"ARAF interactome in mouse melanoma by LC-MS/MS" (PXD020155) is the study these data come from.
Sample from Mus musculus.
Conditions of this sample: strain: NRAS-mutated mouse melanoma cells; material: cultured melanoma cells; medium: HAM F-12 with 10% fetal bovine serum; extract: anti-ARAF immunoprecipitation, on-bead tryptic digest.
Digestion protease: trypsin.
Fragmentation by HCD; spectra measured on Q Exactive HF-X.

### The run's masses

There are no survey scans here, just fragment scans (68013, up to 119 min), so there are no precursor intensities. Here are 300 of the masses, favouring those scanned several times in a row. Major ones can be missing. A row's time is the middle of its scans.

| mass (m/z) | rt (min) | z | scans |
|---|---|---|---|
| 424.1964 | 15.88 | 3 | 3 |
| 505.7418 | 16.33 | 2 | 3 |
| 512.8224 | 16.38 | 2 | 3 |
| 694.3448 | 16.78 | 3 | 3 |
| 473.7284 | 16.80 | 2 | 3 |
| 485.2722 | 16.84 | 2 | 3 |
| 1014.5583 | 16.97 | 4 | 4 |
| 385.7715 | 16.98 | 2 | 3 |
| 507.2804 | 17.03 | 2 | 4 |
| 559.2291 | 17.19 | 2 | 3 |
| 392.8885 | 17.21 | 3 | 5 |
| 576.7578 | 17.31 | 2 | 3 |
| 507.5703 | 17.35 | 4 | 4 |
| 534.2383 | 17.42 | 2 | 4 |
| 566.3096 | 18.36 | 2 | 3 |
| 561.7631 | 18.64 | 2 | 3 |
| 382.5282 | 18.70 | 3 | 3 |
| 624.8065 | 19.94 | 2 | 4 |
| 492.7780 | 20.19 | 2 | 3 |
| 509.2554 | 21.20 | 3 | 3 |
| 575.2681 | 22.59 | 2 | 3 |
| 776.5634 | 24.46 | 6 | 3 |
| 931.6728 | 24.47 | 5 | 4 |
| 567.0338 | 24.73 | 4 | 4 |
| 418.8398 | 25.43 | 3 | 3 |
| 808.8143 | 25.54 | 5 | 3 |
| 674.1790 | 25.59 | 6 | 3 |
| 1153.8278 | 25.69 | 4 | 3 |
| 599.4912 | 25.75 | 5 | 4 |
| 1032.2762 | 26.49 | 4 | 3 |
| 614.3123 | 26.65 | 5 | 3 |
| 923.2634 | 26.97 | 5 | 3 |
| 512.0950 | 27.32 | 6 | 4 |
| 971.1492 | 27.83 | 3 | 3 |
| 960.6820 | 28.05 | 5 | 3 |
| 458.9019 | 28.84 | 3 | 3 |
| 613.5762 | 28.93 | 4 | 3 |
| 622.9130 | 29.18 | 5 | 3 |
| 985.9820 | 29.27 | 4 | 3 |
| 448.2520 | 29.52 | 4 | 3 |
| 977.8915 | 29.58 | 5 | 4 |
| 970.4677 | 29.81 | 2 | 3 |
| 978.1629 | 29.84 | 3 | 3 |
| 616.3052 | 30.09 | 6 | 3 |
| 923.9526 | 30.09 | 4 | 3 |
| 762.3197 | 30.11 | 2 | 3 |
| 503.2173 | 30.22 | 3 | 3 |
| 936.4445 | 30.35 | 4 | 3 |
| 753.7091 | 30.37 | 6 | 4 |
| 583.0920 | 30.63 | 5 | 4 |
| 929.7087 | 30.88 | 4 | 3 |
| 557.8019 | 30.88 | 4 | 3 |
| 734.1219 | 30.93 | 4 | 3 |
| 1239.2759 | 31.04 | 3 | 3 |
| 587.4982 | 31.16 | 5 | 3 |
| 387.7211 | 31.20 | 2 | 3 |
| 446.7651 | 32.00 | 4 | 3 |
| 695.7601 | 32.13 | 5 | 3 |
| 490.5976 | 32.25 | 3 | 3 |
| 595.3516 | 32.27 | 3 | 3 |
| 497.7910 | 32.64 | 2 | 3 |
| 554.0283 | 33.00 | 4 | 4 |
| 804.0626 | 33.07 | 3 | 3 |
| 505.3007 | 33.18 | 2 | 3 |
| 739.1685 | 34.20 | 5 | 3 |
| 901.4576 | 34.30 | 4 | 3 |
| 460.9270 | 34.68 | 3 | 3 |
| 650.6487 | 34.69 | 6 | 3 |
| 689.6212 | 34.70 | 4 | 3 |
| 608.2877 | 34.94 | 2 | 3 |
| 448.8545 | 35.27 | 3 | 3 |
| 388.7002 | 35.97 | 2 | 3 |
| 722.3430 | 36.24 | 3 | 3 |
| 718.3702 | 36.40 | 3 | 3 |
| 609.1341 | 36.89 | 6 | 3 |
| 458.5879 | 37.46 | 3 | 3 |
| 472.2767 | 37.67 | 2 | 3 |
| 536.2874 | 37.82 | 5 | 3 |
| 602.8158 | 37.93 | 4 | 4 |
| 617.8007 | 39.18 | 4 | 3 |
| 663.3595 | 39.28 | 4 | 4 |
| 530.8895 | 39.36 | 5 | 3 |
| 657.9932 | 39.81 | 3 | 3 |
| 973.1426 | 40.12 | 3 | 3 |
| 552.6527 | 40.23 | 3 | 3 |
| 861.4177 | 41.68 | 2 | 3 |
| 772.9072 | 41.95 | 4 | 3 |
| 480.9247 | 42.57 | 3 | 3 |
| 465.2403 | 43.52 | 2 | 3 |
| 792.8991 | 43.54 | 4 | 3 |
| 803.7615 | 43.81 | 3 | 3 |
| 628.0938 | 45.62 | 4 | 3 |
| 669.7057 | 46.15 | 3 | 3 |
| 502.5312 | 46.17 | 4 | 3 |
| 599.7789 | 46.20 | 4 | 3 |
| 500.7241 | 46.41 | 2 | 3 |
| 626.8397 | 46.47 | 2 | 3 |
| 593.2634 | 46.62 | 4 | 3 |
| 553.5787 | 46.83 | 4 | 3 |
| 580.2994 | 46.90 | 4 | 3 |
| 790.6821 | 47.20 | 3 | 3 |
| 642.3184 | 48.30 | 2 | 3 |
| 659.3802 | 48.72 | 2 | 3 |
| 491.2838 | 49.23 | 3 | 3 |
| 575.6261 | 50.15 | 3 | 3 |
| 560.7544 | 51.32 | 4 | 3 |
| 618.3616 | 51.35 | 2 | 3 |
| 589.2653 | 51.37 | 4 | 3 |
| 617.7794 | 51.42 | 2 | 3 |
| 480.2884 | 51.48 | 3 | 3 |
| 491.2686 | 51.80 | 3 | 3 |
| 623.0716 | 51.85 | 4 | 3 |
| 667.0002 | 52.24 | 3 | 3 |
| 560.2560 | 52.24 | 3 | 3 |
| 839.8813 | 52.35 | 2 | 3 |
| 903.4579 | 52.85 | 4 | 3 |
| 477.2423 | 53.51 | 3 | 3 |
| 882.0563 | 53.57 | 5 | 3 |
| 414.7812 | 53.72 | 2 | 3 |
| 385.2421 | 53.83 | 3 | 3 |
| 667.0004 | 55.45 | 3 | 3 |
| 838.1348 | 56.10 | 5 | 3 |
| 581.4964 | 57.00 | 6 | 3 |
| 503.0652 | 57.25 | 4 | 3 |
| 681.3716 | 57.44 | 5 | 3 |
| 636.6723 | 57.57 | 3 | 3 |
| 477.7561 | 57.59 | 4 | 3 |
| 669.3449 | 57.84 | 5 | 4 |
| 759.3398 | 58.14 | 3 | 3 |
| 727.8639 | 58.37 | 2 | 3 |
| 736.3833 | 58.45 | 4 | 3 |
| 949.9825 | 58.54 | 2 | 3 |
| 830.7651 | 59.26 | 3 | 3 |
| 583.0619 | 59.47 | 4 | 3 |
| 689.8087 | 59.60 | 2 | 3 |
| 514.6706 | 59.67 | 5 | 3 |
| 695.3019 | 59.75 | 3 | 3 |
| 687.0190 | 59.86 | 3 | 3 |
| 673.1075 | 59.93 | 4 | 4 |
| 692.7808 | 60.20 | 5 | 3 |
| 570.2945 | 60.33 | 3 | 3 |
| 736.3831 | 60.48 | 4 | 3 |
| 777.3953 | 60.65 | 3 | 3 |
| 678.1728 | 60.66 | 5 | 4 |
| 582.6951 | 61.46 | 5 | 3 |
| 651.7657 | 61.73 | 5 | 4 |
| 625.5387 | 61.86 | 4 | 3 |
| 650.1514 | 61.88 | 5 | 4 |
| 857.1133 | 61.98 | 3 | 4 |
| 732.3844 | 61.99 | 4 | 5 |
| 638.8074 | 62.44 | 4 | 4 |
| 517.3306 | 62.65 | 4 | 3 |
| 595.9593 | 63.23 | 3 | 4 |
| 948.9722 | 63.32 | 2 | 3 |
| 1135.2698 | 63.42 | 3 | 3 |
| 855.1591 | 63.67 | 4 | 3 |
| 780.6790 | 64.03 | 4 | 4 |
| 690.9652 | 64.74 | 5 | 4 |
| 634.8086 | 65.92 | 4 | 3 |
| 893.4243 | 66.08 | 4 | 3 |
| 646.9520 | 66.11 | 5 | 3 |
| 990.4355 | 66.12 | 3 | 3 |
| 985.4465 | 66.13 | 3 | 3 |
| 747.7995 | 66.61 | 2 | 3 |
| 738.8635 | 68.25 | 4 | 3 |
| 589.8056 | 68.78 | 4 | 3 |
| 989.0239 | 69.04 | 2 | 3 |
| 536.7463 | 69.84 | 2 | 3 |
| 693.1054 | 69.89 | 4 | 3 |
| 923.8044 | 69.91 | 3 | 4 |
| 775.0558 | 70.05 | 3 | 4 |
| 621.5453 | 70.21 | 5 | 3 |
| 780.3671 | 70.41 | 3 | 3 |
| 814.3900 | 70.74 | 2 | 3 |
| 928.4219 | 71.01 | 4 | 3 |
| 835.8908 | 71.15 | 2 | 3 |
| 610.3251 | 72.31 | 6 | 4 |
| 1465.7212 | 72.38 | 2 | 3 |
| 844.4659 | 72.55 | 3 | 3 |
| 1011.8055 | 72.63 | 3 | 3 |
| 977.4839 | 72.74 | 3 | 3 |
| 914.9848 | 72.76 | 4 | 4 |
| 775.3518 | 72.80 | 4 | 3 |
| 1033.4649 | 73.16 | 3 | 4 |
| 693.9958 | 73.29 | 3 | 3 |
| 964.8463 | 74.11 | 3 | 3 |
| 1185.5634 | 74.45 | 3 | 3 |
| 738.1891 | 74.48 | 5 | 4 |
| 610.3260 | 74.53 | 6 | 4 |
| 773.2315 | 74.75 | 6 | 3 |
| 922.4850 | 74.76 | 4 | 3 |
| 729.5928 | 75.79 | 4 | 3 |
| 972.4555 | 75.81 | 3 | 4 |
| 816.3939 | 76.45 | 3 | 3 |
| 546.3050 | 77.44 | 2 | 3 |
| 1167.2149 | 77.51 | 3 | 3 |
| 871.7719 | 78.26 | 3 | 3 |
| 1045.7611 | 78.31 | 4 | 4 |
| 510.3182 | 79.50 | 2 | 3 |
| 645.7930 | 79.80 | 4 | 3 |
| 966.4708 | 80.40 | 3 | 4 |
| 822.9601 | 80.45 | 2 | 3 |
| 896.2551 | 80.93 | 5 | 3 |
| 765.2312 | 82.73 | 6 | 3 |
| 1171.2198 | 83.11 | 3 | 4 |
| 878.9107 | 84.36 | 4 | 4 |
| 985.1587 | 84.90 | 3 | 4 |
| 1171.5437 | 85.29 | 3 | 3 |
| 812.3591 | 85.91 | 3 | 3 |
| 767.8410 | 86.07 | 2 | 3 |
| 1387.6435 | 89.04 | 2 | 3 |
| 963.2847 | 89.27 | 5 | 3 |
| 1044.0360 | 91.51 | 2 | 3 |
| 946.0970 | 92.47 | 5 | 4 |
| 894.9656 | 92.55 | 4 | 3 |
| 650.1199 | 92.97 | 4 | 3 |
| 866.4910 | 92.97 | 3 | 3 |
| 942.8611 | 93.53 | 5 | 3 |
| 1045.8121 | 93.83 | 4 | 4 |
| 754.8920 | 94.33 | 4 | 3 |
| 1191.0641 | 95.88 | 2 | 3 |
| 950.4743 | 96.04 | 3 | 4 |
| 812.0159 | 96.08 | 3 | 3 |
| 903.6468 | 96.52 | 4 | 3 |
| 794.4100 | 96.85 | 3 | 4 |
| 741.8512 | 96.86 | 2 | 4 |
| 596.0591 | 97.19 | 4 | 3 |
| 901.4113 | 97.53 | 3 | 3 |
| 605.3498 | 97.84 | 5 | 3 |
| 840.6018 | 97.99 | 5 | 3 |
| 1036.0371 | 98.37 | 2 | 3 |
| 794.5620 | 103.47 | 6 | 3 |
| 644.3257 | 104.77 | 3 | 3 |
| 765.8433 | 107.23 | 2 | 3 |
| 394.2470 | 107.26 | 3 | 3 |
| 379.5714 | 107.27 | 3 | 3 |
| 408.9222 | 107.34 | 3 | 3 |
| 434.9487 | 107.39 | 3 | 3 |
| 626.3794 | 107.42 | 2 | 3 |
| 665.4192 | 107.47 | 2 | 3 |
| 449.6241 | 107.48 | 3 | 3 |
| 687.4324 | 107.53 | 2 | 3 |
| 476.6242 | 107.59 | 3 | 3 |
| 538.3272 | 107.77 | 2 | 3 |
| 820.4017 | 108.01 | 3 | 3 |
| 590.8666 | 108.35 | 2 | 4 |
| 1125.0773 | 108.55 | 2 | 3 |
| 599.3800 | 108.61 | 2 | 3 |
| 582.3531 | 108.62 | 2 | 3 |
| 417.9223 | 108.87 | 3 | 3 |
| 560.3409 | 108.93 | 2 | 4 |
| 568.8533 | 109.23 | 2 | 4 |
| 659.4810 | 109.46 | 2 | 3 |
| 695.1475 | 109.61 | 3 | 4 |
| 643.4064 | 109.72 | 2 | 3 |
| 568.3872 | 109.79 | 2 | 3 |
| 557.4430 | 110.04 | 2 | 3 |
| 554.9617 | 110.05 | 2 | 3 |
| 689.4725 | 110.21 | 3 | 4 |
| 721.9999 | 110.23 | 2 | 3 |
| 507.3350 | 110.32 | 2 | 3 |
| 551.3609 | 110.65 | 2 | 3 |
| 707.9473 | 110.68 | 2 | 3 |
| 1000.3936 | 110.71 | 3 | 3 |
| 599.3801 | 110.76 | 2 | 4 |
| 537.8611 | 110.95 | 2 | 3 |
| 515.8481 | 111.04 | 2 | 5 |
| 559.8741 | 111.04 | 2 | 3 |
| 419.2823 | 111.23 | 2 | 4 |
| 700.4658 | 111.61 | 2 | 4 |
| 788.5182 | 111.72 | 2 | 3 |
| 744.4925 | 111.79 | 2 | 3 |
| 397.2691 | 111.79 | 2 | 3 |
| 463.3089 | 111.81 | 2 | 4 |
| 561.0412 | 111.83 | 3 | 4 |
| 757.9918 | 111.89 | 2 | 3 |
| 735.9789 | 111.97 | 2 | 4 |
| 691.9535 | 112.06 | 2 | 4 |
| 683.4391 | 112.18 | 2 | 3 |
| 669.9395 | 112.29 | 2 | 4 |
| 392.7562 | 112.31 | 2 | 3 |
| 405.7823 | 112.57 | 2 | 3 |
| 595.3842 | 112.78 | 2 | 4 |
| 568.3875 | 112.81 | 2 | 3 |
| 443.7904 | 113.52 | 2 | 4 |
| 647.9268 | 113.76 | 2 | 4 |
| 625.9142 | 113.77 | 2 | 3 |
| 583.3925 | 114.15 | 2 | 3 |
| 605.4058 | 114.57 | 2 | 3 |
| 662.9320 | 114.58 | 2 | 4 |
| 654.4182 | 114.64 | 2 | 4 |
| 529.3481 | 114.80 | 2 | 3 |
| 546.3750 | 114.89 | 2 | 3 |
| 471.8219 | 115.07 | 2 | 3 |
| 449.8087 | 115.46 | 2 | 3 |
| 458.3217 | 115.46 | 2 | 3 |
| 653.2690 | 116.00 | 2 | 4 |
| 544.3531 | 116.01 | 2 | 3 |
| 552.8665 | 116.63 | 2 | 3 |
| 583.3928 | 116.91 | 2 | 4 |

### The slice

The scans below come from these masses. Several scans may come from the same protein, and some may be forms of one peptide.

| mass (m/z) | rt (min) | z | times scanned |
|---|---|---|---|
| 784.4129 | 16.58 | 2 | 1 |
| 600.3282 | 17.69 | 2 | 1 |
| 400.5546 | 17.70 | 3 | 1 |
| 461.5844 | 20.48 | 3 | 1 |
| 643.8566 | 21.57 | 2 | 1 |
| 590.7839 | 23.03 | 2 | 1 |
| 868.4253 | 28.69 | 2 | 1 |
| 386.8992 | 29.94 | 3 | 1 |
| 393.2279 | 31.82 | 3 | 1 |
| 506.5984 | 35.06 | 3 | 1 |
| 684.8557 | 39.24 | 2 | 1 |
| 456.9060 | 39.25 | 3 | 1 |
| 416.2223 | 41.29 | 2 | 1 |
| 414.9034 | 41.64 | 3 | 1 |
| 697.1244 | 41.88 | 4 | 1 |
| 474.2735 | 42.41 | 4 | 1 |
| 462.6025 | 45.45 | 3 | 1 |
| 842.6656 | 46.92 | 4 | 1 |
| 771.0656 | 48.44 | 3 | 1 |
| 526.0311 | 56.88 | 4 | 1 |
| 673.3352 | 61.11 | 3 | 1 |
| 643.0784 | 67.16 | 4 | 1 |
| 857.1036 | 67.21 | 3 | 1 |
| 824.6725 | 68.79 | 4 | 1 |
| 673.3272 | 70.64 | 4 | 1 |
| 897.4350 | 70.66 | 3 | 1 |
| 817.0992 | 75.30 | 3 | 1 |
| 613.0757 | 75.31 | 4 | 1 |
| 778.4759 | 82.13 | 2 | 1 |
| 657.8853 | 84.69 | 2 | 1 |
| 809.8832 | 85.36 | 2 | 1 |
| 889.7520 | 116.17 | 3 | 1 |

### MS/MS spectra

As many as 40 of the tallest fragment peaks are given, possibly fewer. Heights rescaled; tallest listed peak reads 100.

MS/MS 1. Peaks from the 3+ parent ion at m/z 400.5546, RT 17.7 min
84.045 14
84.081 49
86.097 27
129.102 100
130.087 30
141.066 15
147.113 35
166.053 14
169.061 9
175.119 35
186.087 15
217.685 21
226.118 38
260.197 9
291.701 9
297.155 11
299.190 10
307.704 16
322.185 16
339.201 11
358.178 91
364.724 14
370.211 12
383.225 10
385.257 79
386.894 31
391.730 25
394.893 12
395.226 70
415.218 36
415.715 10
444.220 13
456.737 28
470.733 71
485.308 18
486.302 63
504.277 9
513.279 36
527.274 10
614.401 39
Assigned peaks: 147.113 y1, 260.197 y2, 485.308 y4, 444.220 b4, 358.178 b6(2+), 470.733 b8(2+), 527.274 b9(2+), 129.102 y1-H2O, 130.087 y1-NH3, 370.211 y6-NH3(2+), 339.201 internal PQL, 84.045 imm Q-NH3, 84.081 imm K-NH3, 86.097 imm L/I
Interpretation: RTADRDPQLK
Certainty: 90%
Alternatives: none

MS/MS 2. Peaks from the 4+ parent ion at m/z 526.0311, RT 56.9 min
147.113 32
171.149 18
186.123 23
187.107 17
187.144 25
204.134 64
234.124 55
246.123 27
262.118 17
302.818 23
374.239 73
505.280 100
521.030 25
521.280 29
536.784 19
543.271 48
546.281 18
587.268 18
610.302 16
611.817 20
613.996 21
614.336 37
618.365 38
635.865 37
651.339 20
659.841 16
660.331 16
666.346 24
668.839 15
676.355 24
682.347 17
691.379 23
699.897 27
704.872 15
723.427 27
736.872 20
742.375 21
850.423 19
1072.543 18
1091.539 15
Assigned peaks: 147.113 y1, 204.134 y2, 374.239 y4, 505.280 y5, 618.365 y6, 546.281 y10(2+), 613.996 y16(3+), 262.118 b2, 611.817 b10(2+), 668.839 b11(2+), 742.375 b12(2+), 186.123 y2-H2O, 187.107 y2-NH3, 651.339 b5-NH3, 659.841 b11-H2O(2+), 660.331 b11-NH3(2+), 234.124 a2, 614.336 y16(3+) 13C
Interpretation: NFIHRDVKPDNFLMGLGK
Certainty: 99%
Alternatives: none

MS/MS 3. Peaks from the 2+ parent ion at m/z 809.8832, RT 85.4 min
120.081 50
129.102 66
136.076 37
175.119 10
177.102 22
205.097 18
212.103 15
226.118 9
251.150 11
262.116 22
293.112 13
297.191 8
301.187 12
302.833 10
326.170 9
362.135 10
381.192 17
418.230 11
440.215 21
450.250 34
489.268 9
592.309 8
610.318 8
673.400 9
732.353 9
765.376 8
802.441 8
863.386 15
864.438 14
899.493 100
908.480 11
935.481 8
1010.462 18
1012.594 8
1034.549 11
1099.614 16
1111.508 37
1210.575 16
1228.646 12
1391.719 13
Assigned peaks: 418.230 y4, 489.268 y5, 732.353 y7, 863.386 y8, 1010.462 y9, 1111.508 y10, 1210.575 y11, 205.097 b2, 262.116 b3, 129.102 y1-H2O, 177.102 a2, 120.081 imm F
Interpretation: GFGFVTFMDQAGVDK
Certainty: 99%
Alternatives: none

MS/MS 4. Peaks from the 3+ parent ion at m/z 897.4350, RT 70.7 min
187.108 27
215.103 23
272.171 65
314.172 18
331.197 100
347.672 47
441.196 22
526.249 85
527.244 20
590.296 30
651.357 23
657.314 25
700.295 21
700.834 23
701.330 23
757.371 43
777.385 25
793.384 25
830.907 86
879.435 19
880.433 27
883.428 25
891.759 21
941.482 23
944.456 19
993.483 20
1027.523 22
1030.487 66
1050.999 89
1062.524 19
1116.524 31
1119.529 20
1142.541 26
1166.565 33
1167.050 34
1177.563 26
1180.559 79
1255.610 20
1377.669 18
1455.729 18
Assigned peaks: 331.197 y3, 590.296 y5, 1030.487 y9, 1177.563 y10, 1377.669 y12, 347.672 b5(2+), 526.249 b8(2+), 657.314 b10(2+), 700.834 b11(2+), 757.371 b12(2+), 830.907 b13(2+), 879.435 b14(2+), 993.483 b16(2+), 1050.999 b17(2+), 1116.524 b18(2+), 1180.559 b19(2+), 314.172 y3-NH3, 891.759 p-NH3(3+), 187.108 internal VS, 441.196 internal PVED, 700.295 internal PVEDMQ, 701.330 b11(2+) 13C
Interpretation: RHREDIEDYVSLFPVEDMQPSK
Certainty: 99%
Alternatives: none

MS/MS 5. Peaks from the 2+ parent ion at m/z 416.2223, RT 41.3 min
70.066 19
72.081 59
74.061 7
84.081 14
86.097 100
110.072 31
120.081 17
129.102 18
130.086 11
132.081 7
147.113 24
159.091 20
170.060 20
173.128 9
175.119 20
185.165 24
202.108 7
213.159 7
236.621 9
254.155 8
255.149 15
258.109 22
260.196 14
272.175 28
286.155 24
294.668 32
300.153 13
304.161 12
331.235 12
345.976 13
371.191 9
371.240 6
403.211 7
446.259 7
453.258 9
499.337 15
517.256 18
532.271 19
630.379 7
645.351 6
Assigned peaks: -
Interpretation: no peptide assigned
Seems to contain ions of: VRM[+15.9949]NVLADALK [z=3] - 147.113 y1, 260.196 y2, 331.235 y3, 403.211 b3, 446.259 y4, 517.256 b4, 630.379 y6

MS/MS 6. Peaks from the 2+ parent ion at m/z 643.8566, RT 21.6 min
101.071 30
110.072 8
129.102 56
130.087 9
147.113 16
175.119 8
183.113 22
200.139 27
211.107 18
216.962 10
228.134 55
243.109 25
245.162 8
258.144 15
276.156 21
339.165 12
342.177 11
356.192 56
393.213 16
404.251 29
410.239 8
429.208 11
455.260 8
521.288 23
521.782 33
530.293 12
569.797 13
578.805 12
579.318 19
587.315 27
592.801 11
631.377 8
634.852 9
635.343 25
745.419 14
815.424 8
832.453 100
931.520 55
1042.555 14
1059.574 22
Assigned peaks: 147.113 y1, 276.156 y2, 404.251 y3, 631.377 y5, 745.419 y6, 832.453 y7, 931.520 y8, 1059.574 y9, 530.293 y9(2+), 587.315 y10(2+), 228.134 b2, 356.192 b3, 455.260 b4, 129.102 y1-H2O, 130.087 y1-NH3, 258.144 y2-H2O, 815.424 y7-NH3, 1042.555 y9-NH3, 521.288 y9-H2O(2+), 521.782 y9-NH3(2+), 578.805 y10-NH3(2+), 211.107 b2-NH3, 339.165 b3-NH3, 200.139 a2, 634.852 p-H2O(2+), 635.343 p-NH3(2+), 243.109 internal NQ, 342.177 internal NQV, 429.208 internal NQVS, 101.071 imm Q
Interpretation: LNQVSNNIKEK
Certainty: 99%
Alternatives: none

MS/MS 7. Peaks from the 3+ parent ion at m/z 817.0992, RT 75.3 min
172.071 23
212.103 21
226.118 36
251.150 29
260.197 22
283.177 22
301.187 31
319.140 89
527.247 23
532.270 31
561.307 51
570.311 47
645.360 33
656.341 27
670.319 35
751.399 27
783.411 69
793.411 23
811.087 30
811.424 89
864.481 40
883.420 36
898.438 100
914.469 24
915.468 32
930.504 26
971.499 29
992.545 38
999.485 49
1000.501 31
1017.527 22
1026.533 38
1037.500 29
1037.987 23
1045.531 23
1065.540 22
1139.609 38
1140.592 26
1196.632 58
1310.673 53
Assigned peaks: 260.197 y2, 751.399 y6, 864.481 y7, 992.545 y8, 1196.632 y10, 670.319 b6, 783.411 b7, 898.438 b8, 1026.533 b9, 1139.609 b10, 570.311 b10(2+), 1310.673 b12, 793.411 b14(2+), 914.469 b16(2+), 971.499 b17(2+), 561.307 b10-H2O(2+), 811.087 p-H2O(3+), 811.424 p-NH3(3+), 172.071 internal NG, 319.140 internal NGF
Interpretation: DQARQALDKLNGFQLENFTLK
Certainty: 99%
Alternatives: none

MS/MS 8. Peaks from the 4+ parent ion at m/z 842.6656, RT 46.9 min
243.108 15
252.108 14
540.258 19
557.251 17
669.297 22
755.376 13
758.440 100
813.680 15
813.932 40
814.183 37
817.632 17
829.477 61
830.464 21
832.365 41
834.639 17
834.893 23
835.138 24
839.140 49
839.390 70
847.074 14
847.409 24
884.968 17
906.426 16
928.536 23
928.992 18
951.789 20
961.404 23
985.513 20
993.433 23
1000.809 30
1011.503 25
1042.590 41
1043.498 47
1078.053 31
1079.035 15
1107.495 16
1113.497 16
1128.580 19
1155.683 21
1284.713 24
Assigned peaks: -
Interpretation: no peptide assigned

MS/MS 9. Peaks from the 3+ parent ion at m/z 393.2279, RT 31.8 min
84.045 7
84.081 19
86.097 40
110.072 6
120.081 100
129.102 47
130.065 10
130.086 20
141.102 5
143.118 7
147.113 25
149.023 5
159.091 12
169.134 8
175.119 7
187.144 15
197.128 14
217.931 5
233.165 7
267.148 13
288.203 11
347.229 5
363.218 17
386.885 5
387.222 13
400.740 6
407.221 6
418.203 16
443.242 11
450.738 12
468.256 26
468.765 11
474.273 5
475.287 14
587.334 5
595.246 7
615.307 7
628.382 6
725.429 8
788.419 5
Assigned peaks: 147.113 y1, 347.229 y3, 475.287 y5, 468.765 y9(2+), 129.102 y1-H2O, 130.086 y1-NH3, 468.256 b4-NH3, 407.221 b8-H2O(2+), 450.738 b9-H2O(2+), 387.222 p-H2O(3+), 84.045 imm Q-NH3, 84.081 imm K-NH3, 86.097 imm L/I, 120.081 imm F
Interpretation: QLSRFAGASIK
Certainty: 90%
Alternatives: none

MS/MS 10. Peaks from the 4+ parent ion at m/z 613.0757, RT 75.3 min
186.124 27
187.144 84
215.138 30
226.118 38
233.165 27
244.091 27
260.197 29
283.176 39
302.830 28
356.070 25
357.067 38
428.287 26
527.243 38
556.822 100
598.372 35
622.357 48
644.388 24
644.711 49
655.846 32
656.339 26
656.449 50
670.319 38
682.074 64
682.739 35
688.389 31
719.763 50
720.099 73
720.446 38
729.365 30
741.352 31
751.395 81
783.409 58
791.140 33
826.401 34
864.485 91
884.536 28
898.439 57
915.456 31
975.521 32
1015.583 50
Same neutral mass as scan 7, in a different charge state and at about the same time. The peaks in common include scan 7's b6, b7, b8, y2, y6 and y7.
Assigned peaks: 260.197 y2, 622.357 y5, 751.395 y6, 864.485 y7, 244.091 b2, 670.319 b6, 783.409 b7, 898.439 b8, 655.846 b12(2+), 729.365 b13(2+), 975.521 y8-NH3
Interpretation: DQARQALDKLNGFQLENFTLK
Certainty: 99%
Alternatives: none

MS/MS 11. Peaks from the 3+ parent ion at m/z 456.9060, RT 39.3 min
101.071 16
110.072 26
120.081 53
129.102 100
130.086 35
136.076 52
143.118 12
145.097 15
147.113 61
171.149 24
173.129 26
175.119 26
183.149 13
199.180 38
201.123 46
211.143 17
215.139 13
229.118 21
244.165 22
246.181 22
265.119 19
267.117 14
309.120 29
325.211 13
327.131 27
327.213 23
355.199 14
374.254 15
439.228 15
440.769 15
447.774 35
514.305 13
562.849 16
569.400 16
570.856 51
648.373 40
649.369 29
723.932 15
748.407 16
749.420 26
Assigned peaks: 147.113 y1, 648.373 y5, 749.420 y6, 229.118 b2, 129.102 y1-H2O, 130.086 y1-NH3, 201.123 a2, 355.199 internal PEK, 120.081 imm F, 136.076 imm Y
Interpretation: VEEYVTPEKFK
Certainty: 90%
Alternatives: none

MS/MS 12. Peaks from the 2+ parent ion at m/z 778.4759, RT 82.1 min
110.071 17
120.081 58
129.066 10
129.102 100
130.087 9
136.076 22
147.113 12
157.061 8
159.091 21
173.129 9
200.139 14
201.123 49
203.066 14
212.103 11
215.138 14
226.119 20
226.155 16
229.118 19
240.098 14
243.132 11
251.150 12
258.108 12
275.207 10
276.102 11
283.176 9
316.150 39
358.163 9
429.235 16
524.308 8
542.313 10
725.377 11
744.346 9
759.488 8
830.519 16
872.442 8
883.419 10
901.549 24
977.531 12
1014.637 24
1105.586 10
Assigned peaks: 147.113 y1, 830.519 y9, 901.549 y10, 1014.637 y11, 201.123 b2, 316.150 b3, 429.235 b4, 542.313 b5, 129.102 y1-H2O, 130.087 y1-NH3, 524.308 b5-H2O, 173.129 a2
Interpretation: SLDLLLAAAAATGKLK
Certainty: 90%
Alternatives: none

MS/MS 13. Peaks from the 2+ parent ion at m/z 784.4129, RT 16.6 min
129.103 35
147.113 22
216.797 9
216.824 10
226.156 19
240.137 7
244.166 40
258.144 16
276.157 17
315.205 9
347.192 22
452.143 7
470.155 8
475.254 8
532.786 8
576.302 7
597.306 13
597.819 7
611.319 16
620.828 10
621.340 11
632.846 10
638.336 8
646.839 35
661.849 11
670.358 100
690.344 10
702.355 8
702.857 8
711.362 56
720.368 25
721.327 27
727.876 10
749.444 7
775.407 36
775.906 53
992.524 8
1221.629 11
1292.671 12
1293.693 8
Assigned peaks: 147.113 y1, 276.157 y2, 347.192 y3, 475.254 y5, 576.302 y6, 690.344 y7, 620.828 y11(2+), 670.358 y12(2+), 727.876 y13(2+), 621.340 b5, 749.444 b6, 992.524 b8, 1221.629 b11, 611.319 b11(2+), 1292.671 b12, 646.839 b12(2+), 711.362 b13(2+), 129.103 y1-H2O, 258.144 y2-H2O, 661.849 y12-NH3(2+), 638.336 b12-NH3(2+), 702.355 b13-H2O(2+), 702.857 b13-NH3(2+), 775.407 p-H2O(2+), 775.906 p-NH3(2+)
Interpretation: IDVHRKENTGAAEK
Certainty: 99%
Alternatives: none

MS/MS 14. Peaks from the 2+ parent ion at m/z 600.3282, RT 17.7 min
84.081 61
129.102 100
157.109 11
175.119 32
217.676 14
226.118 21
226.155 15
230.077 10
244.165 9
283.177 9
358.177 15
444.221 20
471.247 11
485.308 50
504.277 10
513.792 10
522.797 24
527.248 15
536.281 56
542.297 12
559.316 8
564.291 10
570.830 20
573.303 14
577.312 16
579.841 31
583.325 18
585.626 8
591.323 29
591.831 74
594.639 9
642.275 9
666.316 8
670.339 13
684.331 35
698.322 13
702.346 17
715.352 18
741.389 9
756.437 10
The same neutral mass as scan 1, at another charge and at about the same time. The peaks in common include scan 1's b4, b6(2+) and y4.
Assigned peaks: 485.308 y4, 756.437 y6, 444.221 b4, 715.352 b6, 358.177 b6(2+), 129.102 y1-H2O, 698.322 b6-NH3, 591.323 p-H2O(2+), 84.081 imm K-NH3
Interpretation: RTADRDPQLK
Certainty: 60%
Alternatives: anything else, 40%

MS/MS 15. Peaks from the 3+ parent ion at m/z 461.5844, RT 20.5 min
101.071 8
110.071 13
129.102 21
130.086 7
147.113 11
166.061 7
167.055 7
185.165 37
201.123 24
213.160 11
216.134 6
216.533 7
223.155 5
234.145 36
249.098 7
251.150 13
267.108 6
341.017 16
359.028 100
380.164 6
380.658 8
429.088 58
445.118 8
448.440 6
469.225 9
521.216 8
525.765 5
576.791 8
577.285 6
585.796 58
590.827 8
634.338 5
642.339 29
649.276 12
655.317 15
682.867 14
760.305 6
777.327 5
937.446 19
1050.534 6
Assigned peaks: 147.113 y1, 234.145 y2, 585.796 y10(2+), 642.339 y11(2+), 213.160 b2, 129.102 y1-H2O, 130.086 y1-NH3, 216.134 y2-H2O, 576.791 y10-H2O(2+), 577.285 y10-NH3(2+), 185.165 a2, 101.071 imm Q, 110.071 imm H
Interpretation: VLAQSRHELDSK
Certainty: 90%
Alternatives: none

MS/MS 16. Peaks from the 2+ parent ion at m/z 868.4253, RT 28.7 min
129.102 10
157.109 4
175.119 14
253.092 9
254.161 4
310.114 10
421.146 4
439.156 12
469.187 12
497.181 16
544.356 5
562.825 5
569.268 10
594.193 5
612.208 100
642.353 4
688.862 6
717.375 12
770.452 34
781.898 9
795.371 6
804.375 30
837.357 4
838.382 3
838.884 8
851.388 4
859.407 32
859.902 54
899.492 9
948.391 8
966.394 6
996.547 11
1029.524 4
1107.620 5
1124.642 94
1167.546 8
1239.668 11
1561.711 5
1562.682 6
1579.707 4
Assigned peaks: 544.356 y4, 770.452 y6, 899.492 y7, 1124.642 y9, 562.825 y9(2+), 1239.668 y10, 688.862 y11(2+), 717.375 y12(2+), 781.898 y13(2+), 497.181 b4, 612.208 b5, 837.357 b7, 966.394 b8, 795.371 b13(2+), 129.102 y1-H2O, 1107.620 y9-NH3, 594.193 b5-H2O, 948.391 b8-H2O, 469.187 a4, 253.092 internal HD, 310.114 internal GHD, 439.156 internal EGHD
Interpretation: [+42.0106]-MEGHDPKEPEQLRK
Certainty: 99%
Alternatives: none

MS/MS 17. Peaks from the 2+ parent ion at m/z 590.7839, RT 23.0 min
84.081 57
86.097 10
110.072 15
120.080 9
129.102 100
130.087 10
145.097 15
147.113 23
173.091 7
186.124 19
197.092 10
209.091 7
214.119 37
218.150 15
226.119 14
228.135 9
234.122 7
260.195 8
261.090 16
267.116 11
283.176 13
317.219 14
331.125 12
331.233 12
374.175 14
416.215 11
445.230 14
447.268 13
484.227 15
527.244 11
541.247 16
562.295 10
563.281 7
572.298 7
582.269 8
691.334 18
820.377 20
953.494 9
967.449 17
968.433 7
Assigned peaks: 147.113 y1, 447.268 y4, 562.295 y5, 691.334 y6, 820.377 y7, 967.449 y8, 484.227 y8(2+), 541.247 y9(2+), 214.119 b2, 129.102 y1-H2O, 130.087 y1-NH3, 197.092 b2-NH3, 186.124 a2, 582.269 p-NH3(2+), 84.081 imm K-NH3, 120.080 imm F
Interpretation: VNFEEDSRGK
Certainty: 99%
Alternatives: none

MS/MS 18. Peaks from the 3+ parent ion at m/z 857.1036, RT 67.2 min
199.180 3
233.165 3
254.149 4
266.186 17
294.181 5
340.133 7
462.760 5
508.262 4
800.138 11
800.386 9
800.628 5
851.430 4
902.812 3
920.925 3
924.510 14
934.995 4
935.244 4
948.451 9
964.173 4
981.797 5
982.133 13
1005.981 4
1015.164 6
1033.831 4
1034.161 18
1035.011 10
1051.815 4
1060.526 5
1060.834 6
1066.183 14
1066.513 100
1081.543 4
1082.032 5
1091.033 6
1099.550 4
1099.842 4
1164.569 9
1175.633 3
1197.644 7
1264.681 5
Assigned peaks: 920.925 y15(2+), 1005.981 y17(2+), 1091.033 y19(2+), 1164.569 y20(2+), 1082.032 y19-H2O(2+), 1175.633 b11-H2O, 851.430 p-NH3(3+)
Interpretation: KLFIGGLSFETTDDSLREHFEK
Certainty: 60%
Alternatives: anything else, 40%

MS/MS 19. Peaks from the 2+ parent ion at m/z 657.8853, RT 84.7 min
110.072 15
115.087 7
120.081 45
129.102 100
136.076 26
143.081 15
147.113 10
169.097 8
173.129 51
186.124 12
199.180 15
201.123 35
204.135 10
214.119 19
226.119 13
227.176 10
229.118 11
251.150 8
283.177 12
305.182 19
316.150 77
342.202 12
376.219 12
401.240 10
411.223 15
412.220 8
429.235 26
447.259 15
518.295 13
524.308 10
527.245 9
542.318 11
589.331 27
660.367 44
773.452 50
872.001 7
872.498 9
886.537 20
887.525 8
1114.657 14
Against scan 12, this peptide measures about 241.18 Da lighter. Shared peaks include scan 12's b2, b3, b4, b5 and y1. Shifted by that mass: scan 12's y9 to 589.331 (y7 here), y10 to 660.367 (y8 here), y11 to 773.452 (y9 here).
Assigned peaks: 147.113 y1, 204.135 y2, 305.182 y3, 376.219 y4, 447.259 y5, 518.295 y6, 589.331 y7, 660.367 y8, 773.452 y9, 886.537 y10, 1114.657 y12, 201.123 b2, 316.150 b3, 429.235 b4, 542.318 b5, 129.102 y1-H2O, 186.124 y2-H2O, 411.223 b4-H2O, 524.308 b5-H2O, 173.129 a2, 401.240 a4, 115.087 internal AA-CO, 143.081 internal AA, 199.180 internal LL-CO, 214.119 internal AAA, 227.176 internal LL, 229.118 internal LD, 342.202 internal LDL
Interpretation: SLDLLLAAAAATGK
Certainty: 99%
Alternatives: none

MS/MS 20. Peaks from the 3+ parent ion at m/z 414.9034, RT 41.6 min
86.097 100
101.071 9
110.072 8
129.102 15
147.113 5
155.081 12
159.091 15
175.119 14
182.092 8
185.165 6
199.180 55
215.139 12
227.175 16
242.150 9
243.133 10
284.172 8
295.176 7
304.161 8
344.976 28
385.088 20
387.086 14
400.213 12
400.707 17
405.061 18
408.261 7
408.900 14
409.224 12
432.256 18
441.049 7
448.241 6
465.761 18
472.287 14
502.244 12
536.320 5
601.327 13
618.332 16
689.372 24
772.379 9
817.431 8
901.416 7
Assigned peaks: 175.119 y1, 304.161 y2, 432.256 y3, 618.332 y4, 689.372 y5, 817.431 y6, 465.761 y7(2+), 400.213 y6-H2O(2+), 400.707 y6-NH3(2+), 182.092 b2-H2O, 295.176 b3-H2O, 408.261 b4-H2O, 536.320 b5-H2O, 101.071 a1, 408.900 p-H2O(3+), 199.180 internal IL-CO, 227.175 internal IL, 242.150 internal LQ, 86.097 imm L/I, 159.091 imm W
Interpretation: QAILQAWKER
Certainty: 99%
Alternatives: none

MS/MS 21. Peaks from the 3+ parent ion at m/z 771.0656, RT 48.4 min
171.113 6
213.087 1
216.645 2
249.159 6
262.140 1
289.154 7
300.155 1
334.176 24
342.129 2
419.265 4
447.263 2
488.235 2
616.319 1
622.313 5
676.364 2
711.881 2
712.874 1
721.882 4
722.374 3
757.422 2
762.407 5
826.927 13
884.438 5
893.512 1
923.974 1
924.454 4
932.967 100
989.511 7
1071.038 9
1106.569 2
Assigned peaks: 676.364 y12(2+), 711.881 y13(2+), 762.407 y14(2+), 826.927 y15(2+), 884.438 y16(2+), 932.967 y17(2+), 989.511 y18(2+), 1071.038 y19(2+), 1106.569 y20(2+), 171.113 b2, 334.176 b3, 447.263 b4, 924.454 y17-NH3(2+), 419.265 a4, 213.087 internal PD, 342.129 internal PDE
Interpretation: VAYIPDETAAQQNPSPQLRGR
Certainty: 90%
Alternatives: none

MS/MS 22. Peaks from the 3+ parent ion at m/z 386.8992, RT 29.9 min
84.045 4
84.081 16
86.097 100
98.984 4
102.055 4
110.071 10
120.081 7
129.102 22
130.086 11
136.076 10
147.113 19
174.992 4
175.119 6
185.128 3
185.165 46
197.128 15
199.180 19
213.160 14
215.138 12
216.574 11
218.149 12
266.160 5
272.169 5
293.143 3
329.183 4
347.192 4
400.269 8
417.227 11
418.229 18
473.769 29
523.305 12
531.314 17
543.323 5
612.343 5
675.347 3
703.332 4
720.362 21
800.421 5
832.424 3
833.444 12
Assigned peaks: 147.113 y1, 720.362 y6, 833.444 y7, 417.227 y7(2+), 473.769 y8(2+), 523.305 y9(2+), 213.160 b2, 129.102 y1-H2O, 130.086 y1-NH3, 703.332 y6-NH3, 185.165 a2, 84.045 imm Q-NH3, 84.081 imm K-NH3, 86.097 imm L/I
Interpretation: IVLISRSQDK
Certainty: 99%
Alternatives: none

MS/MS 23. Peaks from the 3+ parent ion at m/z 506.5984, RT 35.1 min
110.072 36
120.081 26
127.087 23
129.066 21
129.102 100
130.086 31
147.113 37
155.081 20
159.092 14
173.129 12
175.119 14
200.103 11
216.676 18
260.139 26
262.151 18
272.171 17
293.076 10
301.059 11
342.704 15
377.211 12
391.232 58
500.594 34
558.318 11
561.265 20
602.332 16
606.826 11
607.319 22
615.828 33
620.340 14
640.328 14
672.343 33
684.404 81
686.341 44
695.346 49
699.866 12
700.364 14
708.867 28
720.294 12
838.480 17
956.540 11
Assigned peaks: 147.113 y1, 684.404 y5, 342.704 y5(2+), 558.318 y8(2+), 615.828 y9(2+), 708.867 y10(2+), 561.265 b8(2+), 686.341 b10(2+), 129.102 y1-H2O, 130.086 y1-NH3, 606.826 y9-H2O(2+), 607.319 y9-NH3(2+), 699.866 y10-H2O(2+), 700.364 y10-NH3(2+), 260.139 a2, 500.594 p-H2O(3+), 110.072 imm H, 120.081 imm F, 159.092 imm W
Interpretation: TWDRFQMRIHK
Certainty: 99%
Alternatives: none

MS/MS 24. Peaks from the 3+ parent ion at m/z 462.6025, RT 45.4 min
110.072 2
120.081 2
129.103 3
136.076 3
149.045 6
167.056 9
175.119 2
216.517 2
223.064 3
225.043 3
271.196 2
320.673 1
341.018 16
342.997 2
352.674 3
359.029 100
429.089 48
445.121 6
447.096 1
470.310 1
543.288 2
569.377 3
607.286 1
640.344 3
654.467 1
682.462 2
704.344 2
Assigned peaks: 175.119 y1, 607.286 y5, 704.344 y6, 352.674 y6(2+), 470.310 b4, 569.377 b5, 682.462 b6, 543.288 y5-CH4SO, 640.344 y6-CH4SO, 320.673 y6-CH4SO(2+), 654.467 a6
Interpretation: VTRLVLPGM[+15.9949]VER
Certainty: 90%
Alternatives: none

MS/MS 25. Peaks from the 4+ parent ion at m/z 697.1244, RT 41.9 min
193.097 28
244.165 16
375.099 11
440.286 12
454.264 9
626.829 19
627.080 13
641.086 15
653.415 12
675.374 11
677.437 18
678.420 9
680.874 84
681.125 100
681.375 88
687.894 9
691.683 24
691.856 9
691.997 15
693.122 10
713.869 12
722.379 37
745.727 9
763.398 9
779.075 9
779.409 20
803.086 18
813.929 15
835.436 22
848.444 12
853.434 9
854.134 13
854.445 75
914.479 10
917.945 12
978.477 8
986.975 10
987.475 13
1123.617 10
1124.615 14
Assigned peaks: -
Interpretation: no confident match

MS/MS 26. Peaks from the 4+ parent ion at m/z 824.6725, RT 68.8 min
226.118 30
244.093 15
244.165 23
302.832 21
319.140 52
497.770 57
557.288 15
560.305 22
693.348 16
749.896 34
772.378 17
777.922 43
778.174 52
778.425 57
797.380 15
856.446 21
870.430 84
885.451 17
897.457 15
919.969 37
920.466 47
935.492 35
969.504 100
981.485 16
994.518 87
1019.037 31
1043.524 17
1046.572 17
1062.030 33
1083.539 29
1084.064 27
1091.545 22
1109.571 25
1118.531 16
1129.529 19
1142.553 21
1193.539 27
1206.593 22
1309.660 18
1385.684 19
Assigned peaks: 1142.553 y10, 870.430 y15(2+), 919.969 y16(2+), 969.504 y17(2+), 1019.037 y18(2+), 1083.539 y19(2+), 994.518 y27(3+), 557.288 b5, 772.378 b7, 885.451 b8, 920.466 y16(2+) 13C
Interpretation: TVNELQSLSSAEVVVPRDQTPDENDQVVVK
Certainty: 90%
Alternatives: none

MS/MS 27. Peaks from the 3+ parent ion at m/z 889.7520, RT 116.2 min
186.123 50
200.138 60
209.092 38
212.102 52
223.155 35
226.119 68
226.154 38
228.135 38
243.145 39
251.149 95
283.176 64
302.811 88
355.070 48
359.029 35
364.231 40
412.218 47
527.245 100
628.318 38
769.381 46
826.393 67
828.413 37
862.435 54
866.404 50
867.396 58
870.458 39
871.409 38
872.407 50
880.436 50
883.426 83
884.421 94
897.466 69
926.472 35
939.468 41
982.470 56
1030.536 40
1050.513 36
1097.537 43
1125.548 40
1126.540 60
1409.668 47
Assigned peaks: -
Interpretation: no confident match

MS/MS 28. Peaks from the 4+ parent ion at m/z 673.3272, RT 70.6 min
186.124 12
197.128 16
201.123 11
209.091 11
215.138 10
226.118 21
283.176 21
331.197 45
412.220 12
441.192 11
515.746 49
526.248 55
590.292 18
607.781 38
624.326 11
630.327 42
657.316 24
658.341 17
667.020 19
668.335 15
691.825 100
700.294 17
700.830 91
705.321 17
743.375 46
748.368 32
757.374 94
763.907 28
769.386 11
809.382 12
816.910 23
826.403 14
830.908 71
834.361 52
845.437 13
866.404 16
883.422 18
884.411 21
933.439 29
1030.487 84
The same neutral mass as scan 4, at another charge and at about the same time. The peaks in common include scan 4's b8(2+), b10(2+), b11(2+), b12(2+), b13(2+), y3, y5 and y9.
Assigned peaks: 331.197 y3, 590.292 y5, 705.321 y6, 834.361 y7, 933.439 y8, 1030.487 y9, 515.746 y9(2+), 526.248 b8(2+), 607.781 b9(2+), 657.316 b10(2+), 700.830 b11(2+), 757.374 b12(2+), 830.908 b13(2+), 691.825 b11-H2O(2+), 748.368 b12-H2O(2+), 197.128 internal PV, 201.123 internal SL, 226.118 internal QP, 700.294 internal PVEDMQ
Interpretation: RHREDIEDYVSLFPVEDMQPSK
Certainty: 99%
Alternatives: none

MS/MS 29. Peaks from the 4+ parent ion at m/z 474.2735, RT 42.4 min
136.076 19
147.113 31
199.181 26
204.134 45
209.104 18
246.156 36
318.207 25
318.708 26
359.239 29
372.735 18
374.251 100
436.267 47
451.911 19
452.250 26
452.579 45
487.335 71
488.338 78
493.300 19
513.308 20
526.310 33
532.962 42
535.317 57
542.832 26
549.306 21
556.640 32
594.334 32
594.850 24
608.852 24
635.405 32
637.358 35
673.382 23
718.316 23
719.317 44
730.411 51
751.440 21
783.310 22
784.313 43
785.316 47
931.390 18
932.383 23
Assigned peaks: 493.300 y9(2+), 542.832 y10(2+), 673.382 y12(2+), 730.411 y13(2+), 532.962 y14(3+), 556.640 y15(3+), 594.334 y16(3+), 549.306 b5, 199.181 a2
Interpretation: ILAHNNFVGRLIGKEGR
Certainty: 90%
Alternatives: none

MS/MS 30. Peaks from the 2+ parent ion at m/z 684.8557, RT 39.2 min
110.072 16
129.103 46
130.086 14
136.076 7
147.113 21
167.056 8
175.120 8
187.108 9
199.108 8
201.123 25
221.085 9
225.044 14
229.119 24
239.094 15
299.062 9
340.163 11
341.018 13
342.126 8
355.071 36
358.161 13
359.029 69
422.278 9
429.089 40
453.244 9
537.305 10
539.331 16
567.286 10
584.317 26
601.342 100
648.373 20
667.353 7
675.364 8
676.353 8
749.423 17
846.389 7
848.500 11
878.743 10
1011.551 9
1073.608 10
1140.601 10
The same neutral mass as scan 11, in a different charge state and at about the same time. The peaks in common include scan 11's b2, y1, y5 and y6.
Assigned peaks: 147.113 y1, 422.278 y3, 648.373 y5, 749.423 y6, 848.500 y7, 1011.551 y8, 1140.601 y9, 229.119 b2, 358.161 b3, 129.103 y1-H2O, 130.086 y1-NH3, 201.123 a2, 676.353 p-NH3(2+), 136.076 imm Y
Interpretation: VEEYVTPEKFK
Certainty: 99%
Alternatives: none

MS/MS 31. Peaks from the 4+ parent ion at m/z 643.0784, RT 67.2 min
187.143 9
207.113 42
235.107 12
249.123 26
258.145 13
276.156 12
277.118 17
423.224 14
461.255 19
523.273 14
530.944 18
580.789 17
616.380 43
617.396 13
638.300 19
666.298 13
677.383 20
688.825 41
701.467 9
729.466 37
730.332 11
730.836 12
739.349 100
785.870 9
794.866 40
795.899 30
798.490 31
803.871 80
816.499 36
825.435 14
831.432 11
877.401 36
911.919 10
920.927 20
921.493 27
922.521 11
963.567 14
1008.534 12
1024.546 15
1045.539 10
Assigned peaks: 276.156 y2, 423.224 y3, 1045.539 y8, 523.273 y8(2+), 580.789 y9(2+), 638.300 y10(2+), 688.825 y11(2+), 739.349 y12(2+), 803.871 y13(2+), 877.401 y14(2+), 920.927 y15(2+), 616.380 b6, 729.466 b7, 816.499 b8, 963.567 b9, 258.145 y2-H2O, 730.836 y12-NH3(2+), 794.866 y13-H2O(2+), 911.919 y15-H2O(2+), 798.490 b8-H2O, 701.467 a7, 207.113 internal SF-CO, 235.107 internal SF, 249.123 internal FE-CO, 277.118 internal FE
Interpretation: KLFIGGLSFETTDDSLREHFEK
Certainty: 99%
Alternatives: none

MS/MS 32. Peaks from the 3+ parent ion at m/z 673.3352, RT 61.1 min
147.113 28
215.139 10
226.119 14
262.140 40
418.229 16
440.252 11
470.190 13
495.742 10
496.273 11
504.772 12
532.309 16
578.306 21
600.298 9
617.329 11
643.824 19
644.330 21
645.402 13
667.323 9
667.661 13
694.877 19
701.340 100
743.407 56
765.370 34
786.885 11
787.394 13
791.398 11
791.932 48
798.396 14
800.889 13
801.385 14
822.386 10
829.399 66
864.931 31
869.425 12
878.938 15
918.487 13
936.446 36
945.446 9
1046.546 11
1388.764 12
Assigned peaks: 147.113 y1, 262.140 y2, 418.229 y4, 617.329 y6, 504.772 b9(2+), 578.306 b10(2+), 643.824 b11(2+), 701.340 b12(2+), 765.370 b13(2+), 800.889 b14(2+), 829.399 b15(2+), 878.938 b16(2+), 936.446 b17(2+), 600.298 y6-NH3, 644.330 b6-NH3, 791.398 b7-NH3, 667.661 p-NH3(3+), 801.385 b14(2+) 13C
Interpretation: RSRGFGFVTFMDQAGVDK
Certainty: 99%
Alternatives: none

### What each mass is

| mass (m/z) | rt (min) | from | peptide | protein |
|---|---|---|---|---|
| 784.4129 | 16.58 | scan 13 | IDVHRKENTGAAEK | Igf2bp3 |
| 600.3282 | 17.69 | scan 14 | RTADRDPQLK (uncertain) | Med24, if the peptide is right |
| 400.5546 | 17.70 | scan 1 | RTADRDPQLK | Med24 |
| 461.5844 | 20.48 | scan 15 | VLAQSRHELDSK | Msi1 |
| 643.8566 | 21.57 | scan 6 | LNQVSNNIKEK | Hsd17b12 |
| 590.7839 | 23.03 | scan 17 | VNFEEDSRGK | Sec31a |
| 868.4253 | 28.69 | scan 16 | [+42.0106]-MEGHDPKEPEQLRK | a variant or close relative of Hnrnpa3 |
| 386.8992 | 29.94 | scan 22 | IVLISRSQDK | Hsd17b12 |
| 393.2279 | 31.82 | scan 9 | QLSRFAGASIK | Igf2bp3 |
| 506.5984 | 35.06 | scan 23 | TWDRFQMRIHK | Rps20 |
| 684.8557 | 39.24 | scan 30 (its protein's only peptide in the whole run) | VEEYVTPEKFK | Lias (rests on one peptide) |
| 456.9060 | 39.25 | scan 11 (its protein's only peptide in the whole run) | VEEYVTPEKFK | Lias (rests on one peptide) |
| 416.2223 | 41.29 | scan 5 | unassigned | - |
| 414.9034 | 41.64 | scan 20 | QAILQAWKER | Med24 |
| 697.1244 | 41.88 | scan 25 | unassigned | - |
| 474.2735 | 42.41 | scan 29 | ILAHNNFVGRLIGKEGR | Igf2bp3 (or a close relative) |
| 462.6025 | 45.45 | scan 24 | VTRLVLPGM[+15.9949]VER | Hsd17b12 |
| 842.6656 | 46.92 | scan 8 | unassigned | - |
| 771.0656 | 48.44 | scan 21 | VAYIPDETAAQQNPSPQLRGR | Igf2bp3 |
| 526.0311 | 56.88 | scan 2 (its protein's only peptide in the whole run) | NFIHRDVKPDNFLMGLGK | Csnk1d (or a close relative) (rests on one peptide) |
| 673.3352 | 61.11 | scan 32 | RSRGFGFVTFMDQAGVDK | Msi1 |
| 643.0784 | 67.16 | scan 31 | KLFIGGLSFETTDDSLREHFEK | Hnrnpa3 |
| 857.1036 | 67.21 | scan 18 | KLFIGGLSFETTDDSLREHFEK (uncertain) | Hnrnpa3, if the peptide is right |
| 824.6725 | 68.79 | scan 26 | TVNELQSLSSAEVVVPRDQTPDENDQVVVK | Igf2bp3 |
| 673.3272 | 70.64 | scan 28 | RHREDIEDYVSLFPVEDMQPSK | Med24 |
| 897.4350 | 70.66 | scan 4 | RHREDIEDYVSLFPVEDMQPSK | Med24 |
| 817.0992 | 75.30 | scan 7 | DQARQALDKLNGFQLENFTLK | Igf2bp3 |
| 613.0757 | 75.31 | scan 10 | DQARQALDKLNGFQLENFTLK | Igf2bp3 |
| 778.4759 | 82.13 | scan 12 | SLDLLLAAAAATGKLK | Med24 |
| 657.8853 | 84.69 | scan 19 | SLDLLLAAAAATGK | Med24 |
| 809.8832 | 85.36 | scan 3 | GFGFVTFMDQAGVDK | Msi1 |
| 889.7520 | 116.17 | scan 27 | unassigned | - |

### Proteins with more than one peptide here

- Scans 1, 4, 12, 19, 20 and 28: 5 peptides of Mediator of RNA polymerase II transcription subunit 24 (Med24, Q99K74). These scans cover residues 8-17, 385-394, 445-460 and 833-854 of its 987 residues. Scan 14 may belong here too.
- Scans 3, 15 and 32: 3 peptides of RNA-binding protein Musashi homolog 1 (Msi1, Q61474). These scans cover residues 59-88 of its 362 residues.
- Scans 6, 22 and 24: 3 peptides of Very-long-chain 3-oxoacyl-CoA reductase (Hsd17b12, O70503). These scans cover residues 77-97 and 168-179 of its 312 residues.
- Scans 7, 9, 10, 13, 21, 26 and 29: 6 peptides of Insulin-like growth factor 2 mRNA-binding protein 3 (Igf2bp3, Q9CPN8). These scans cover residues 130-171, 229-242, 281-297, 430-440 and 509-538 of its 579 residues. 1 of the peptides could also come from a close relative.
- Scans 16 and 31: 2 peptides of Heterogeneous nuclear ribonucleoprotein A3 (Hnrnpa3, Q8BG05) or of its close relatives. Scan 18 may belong here too.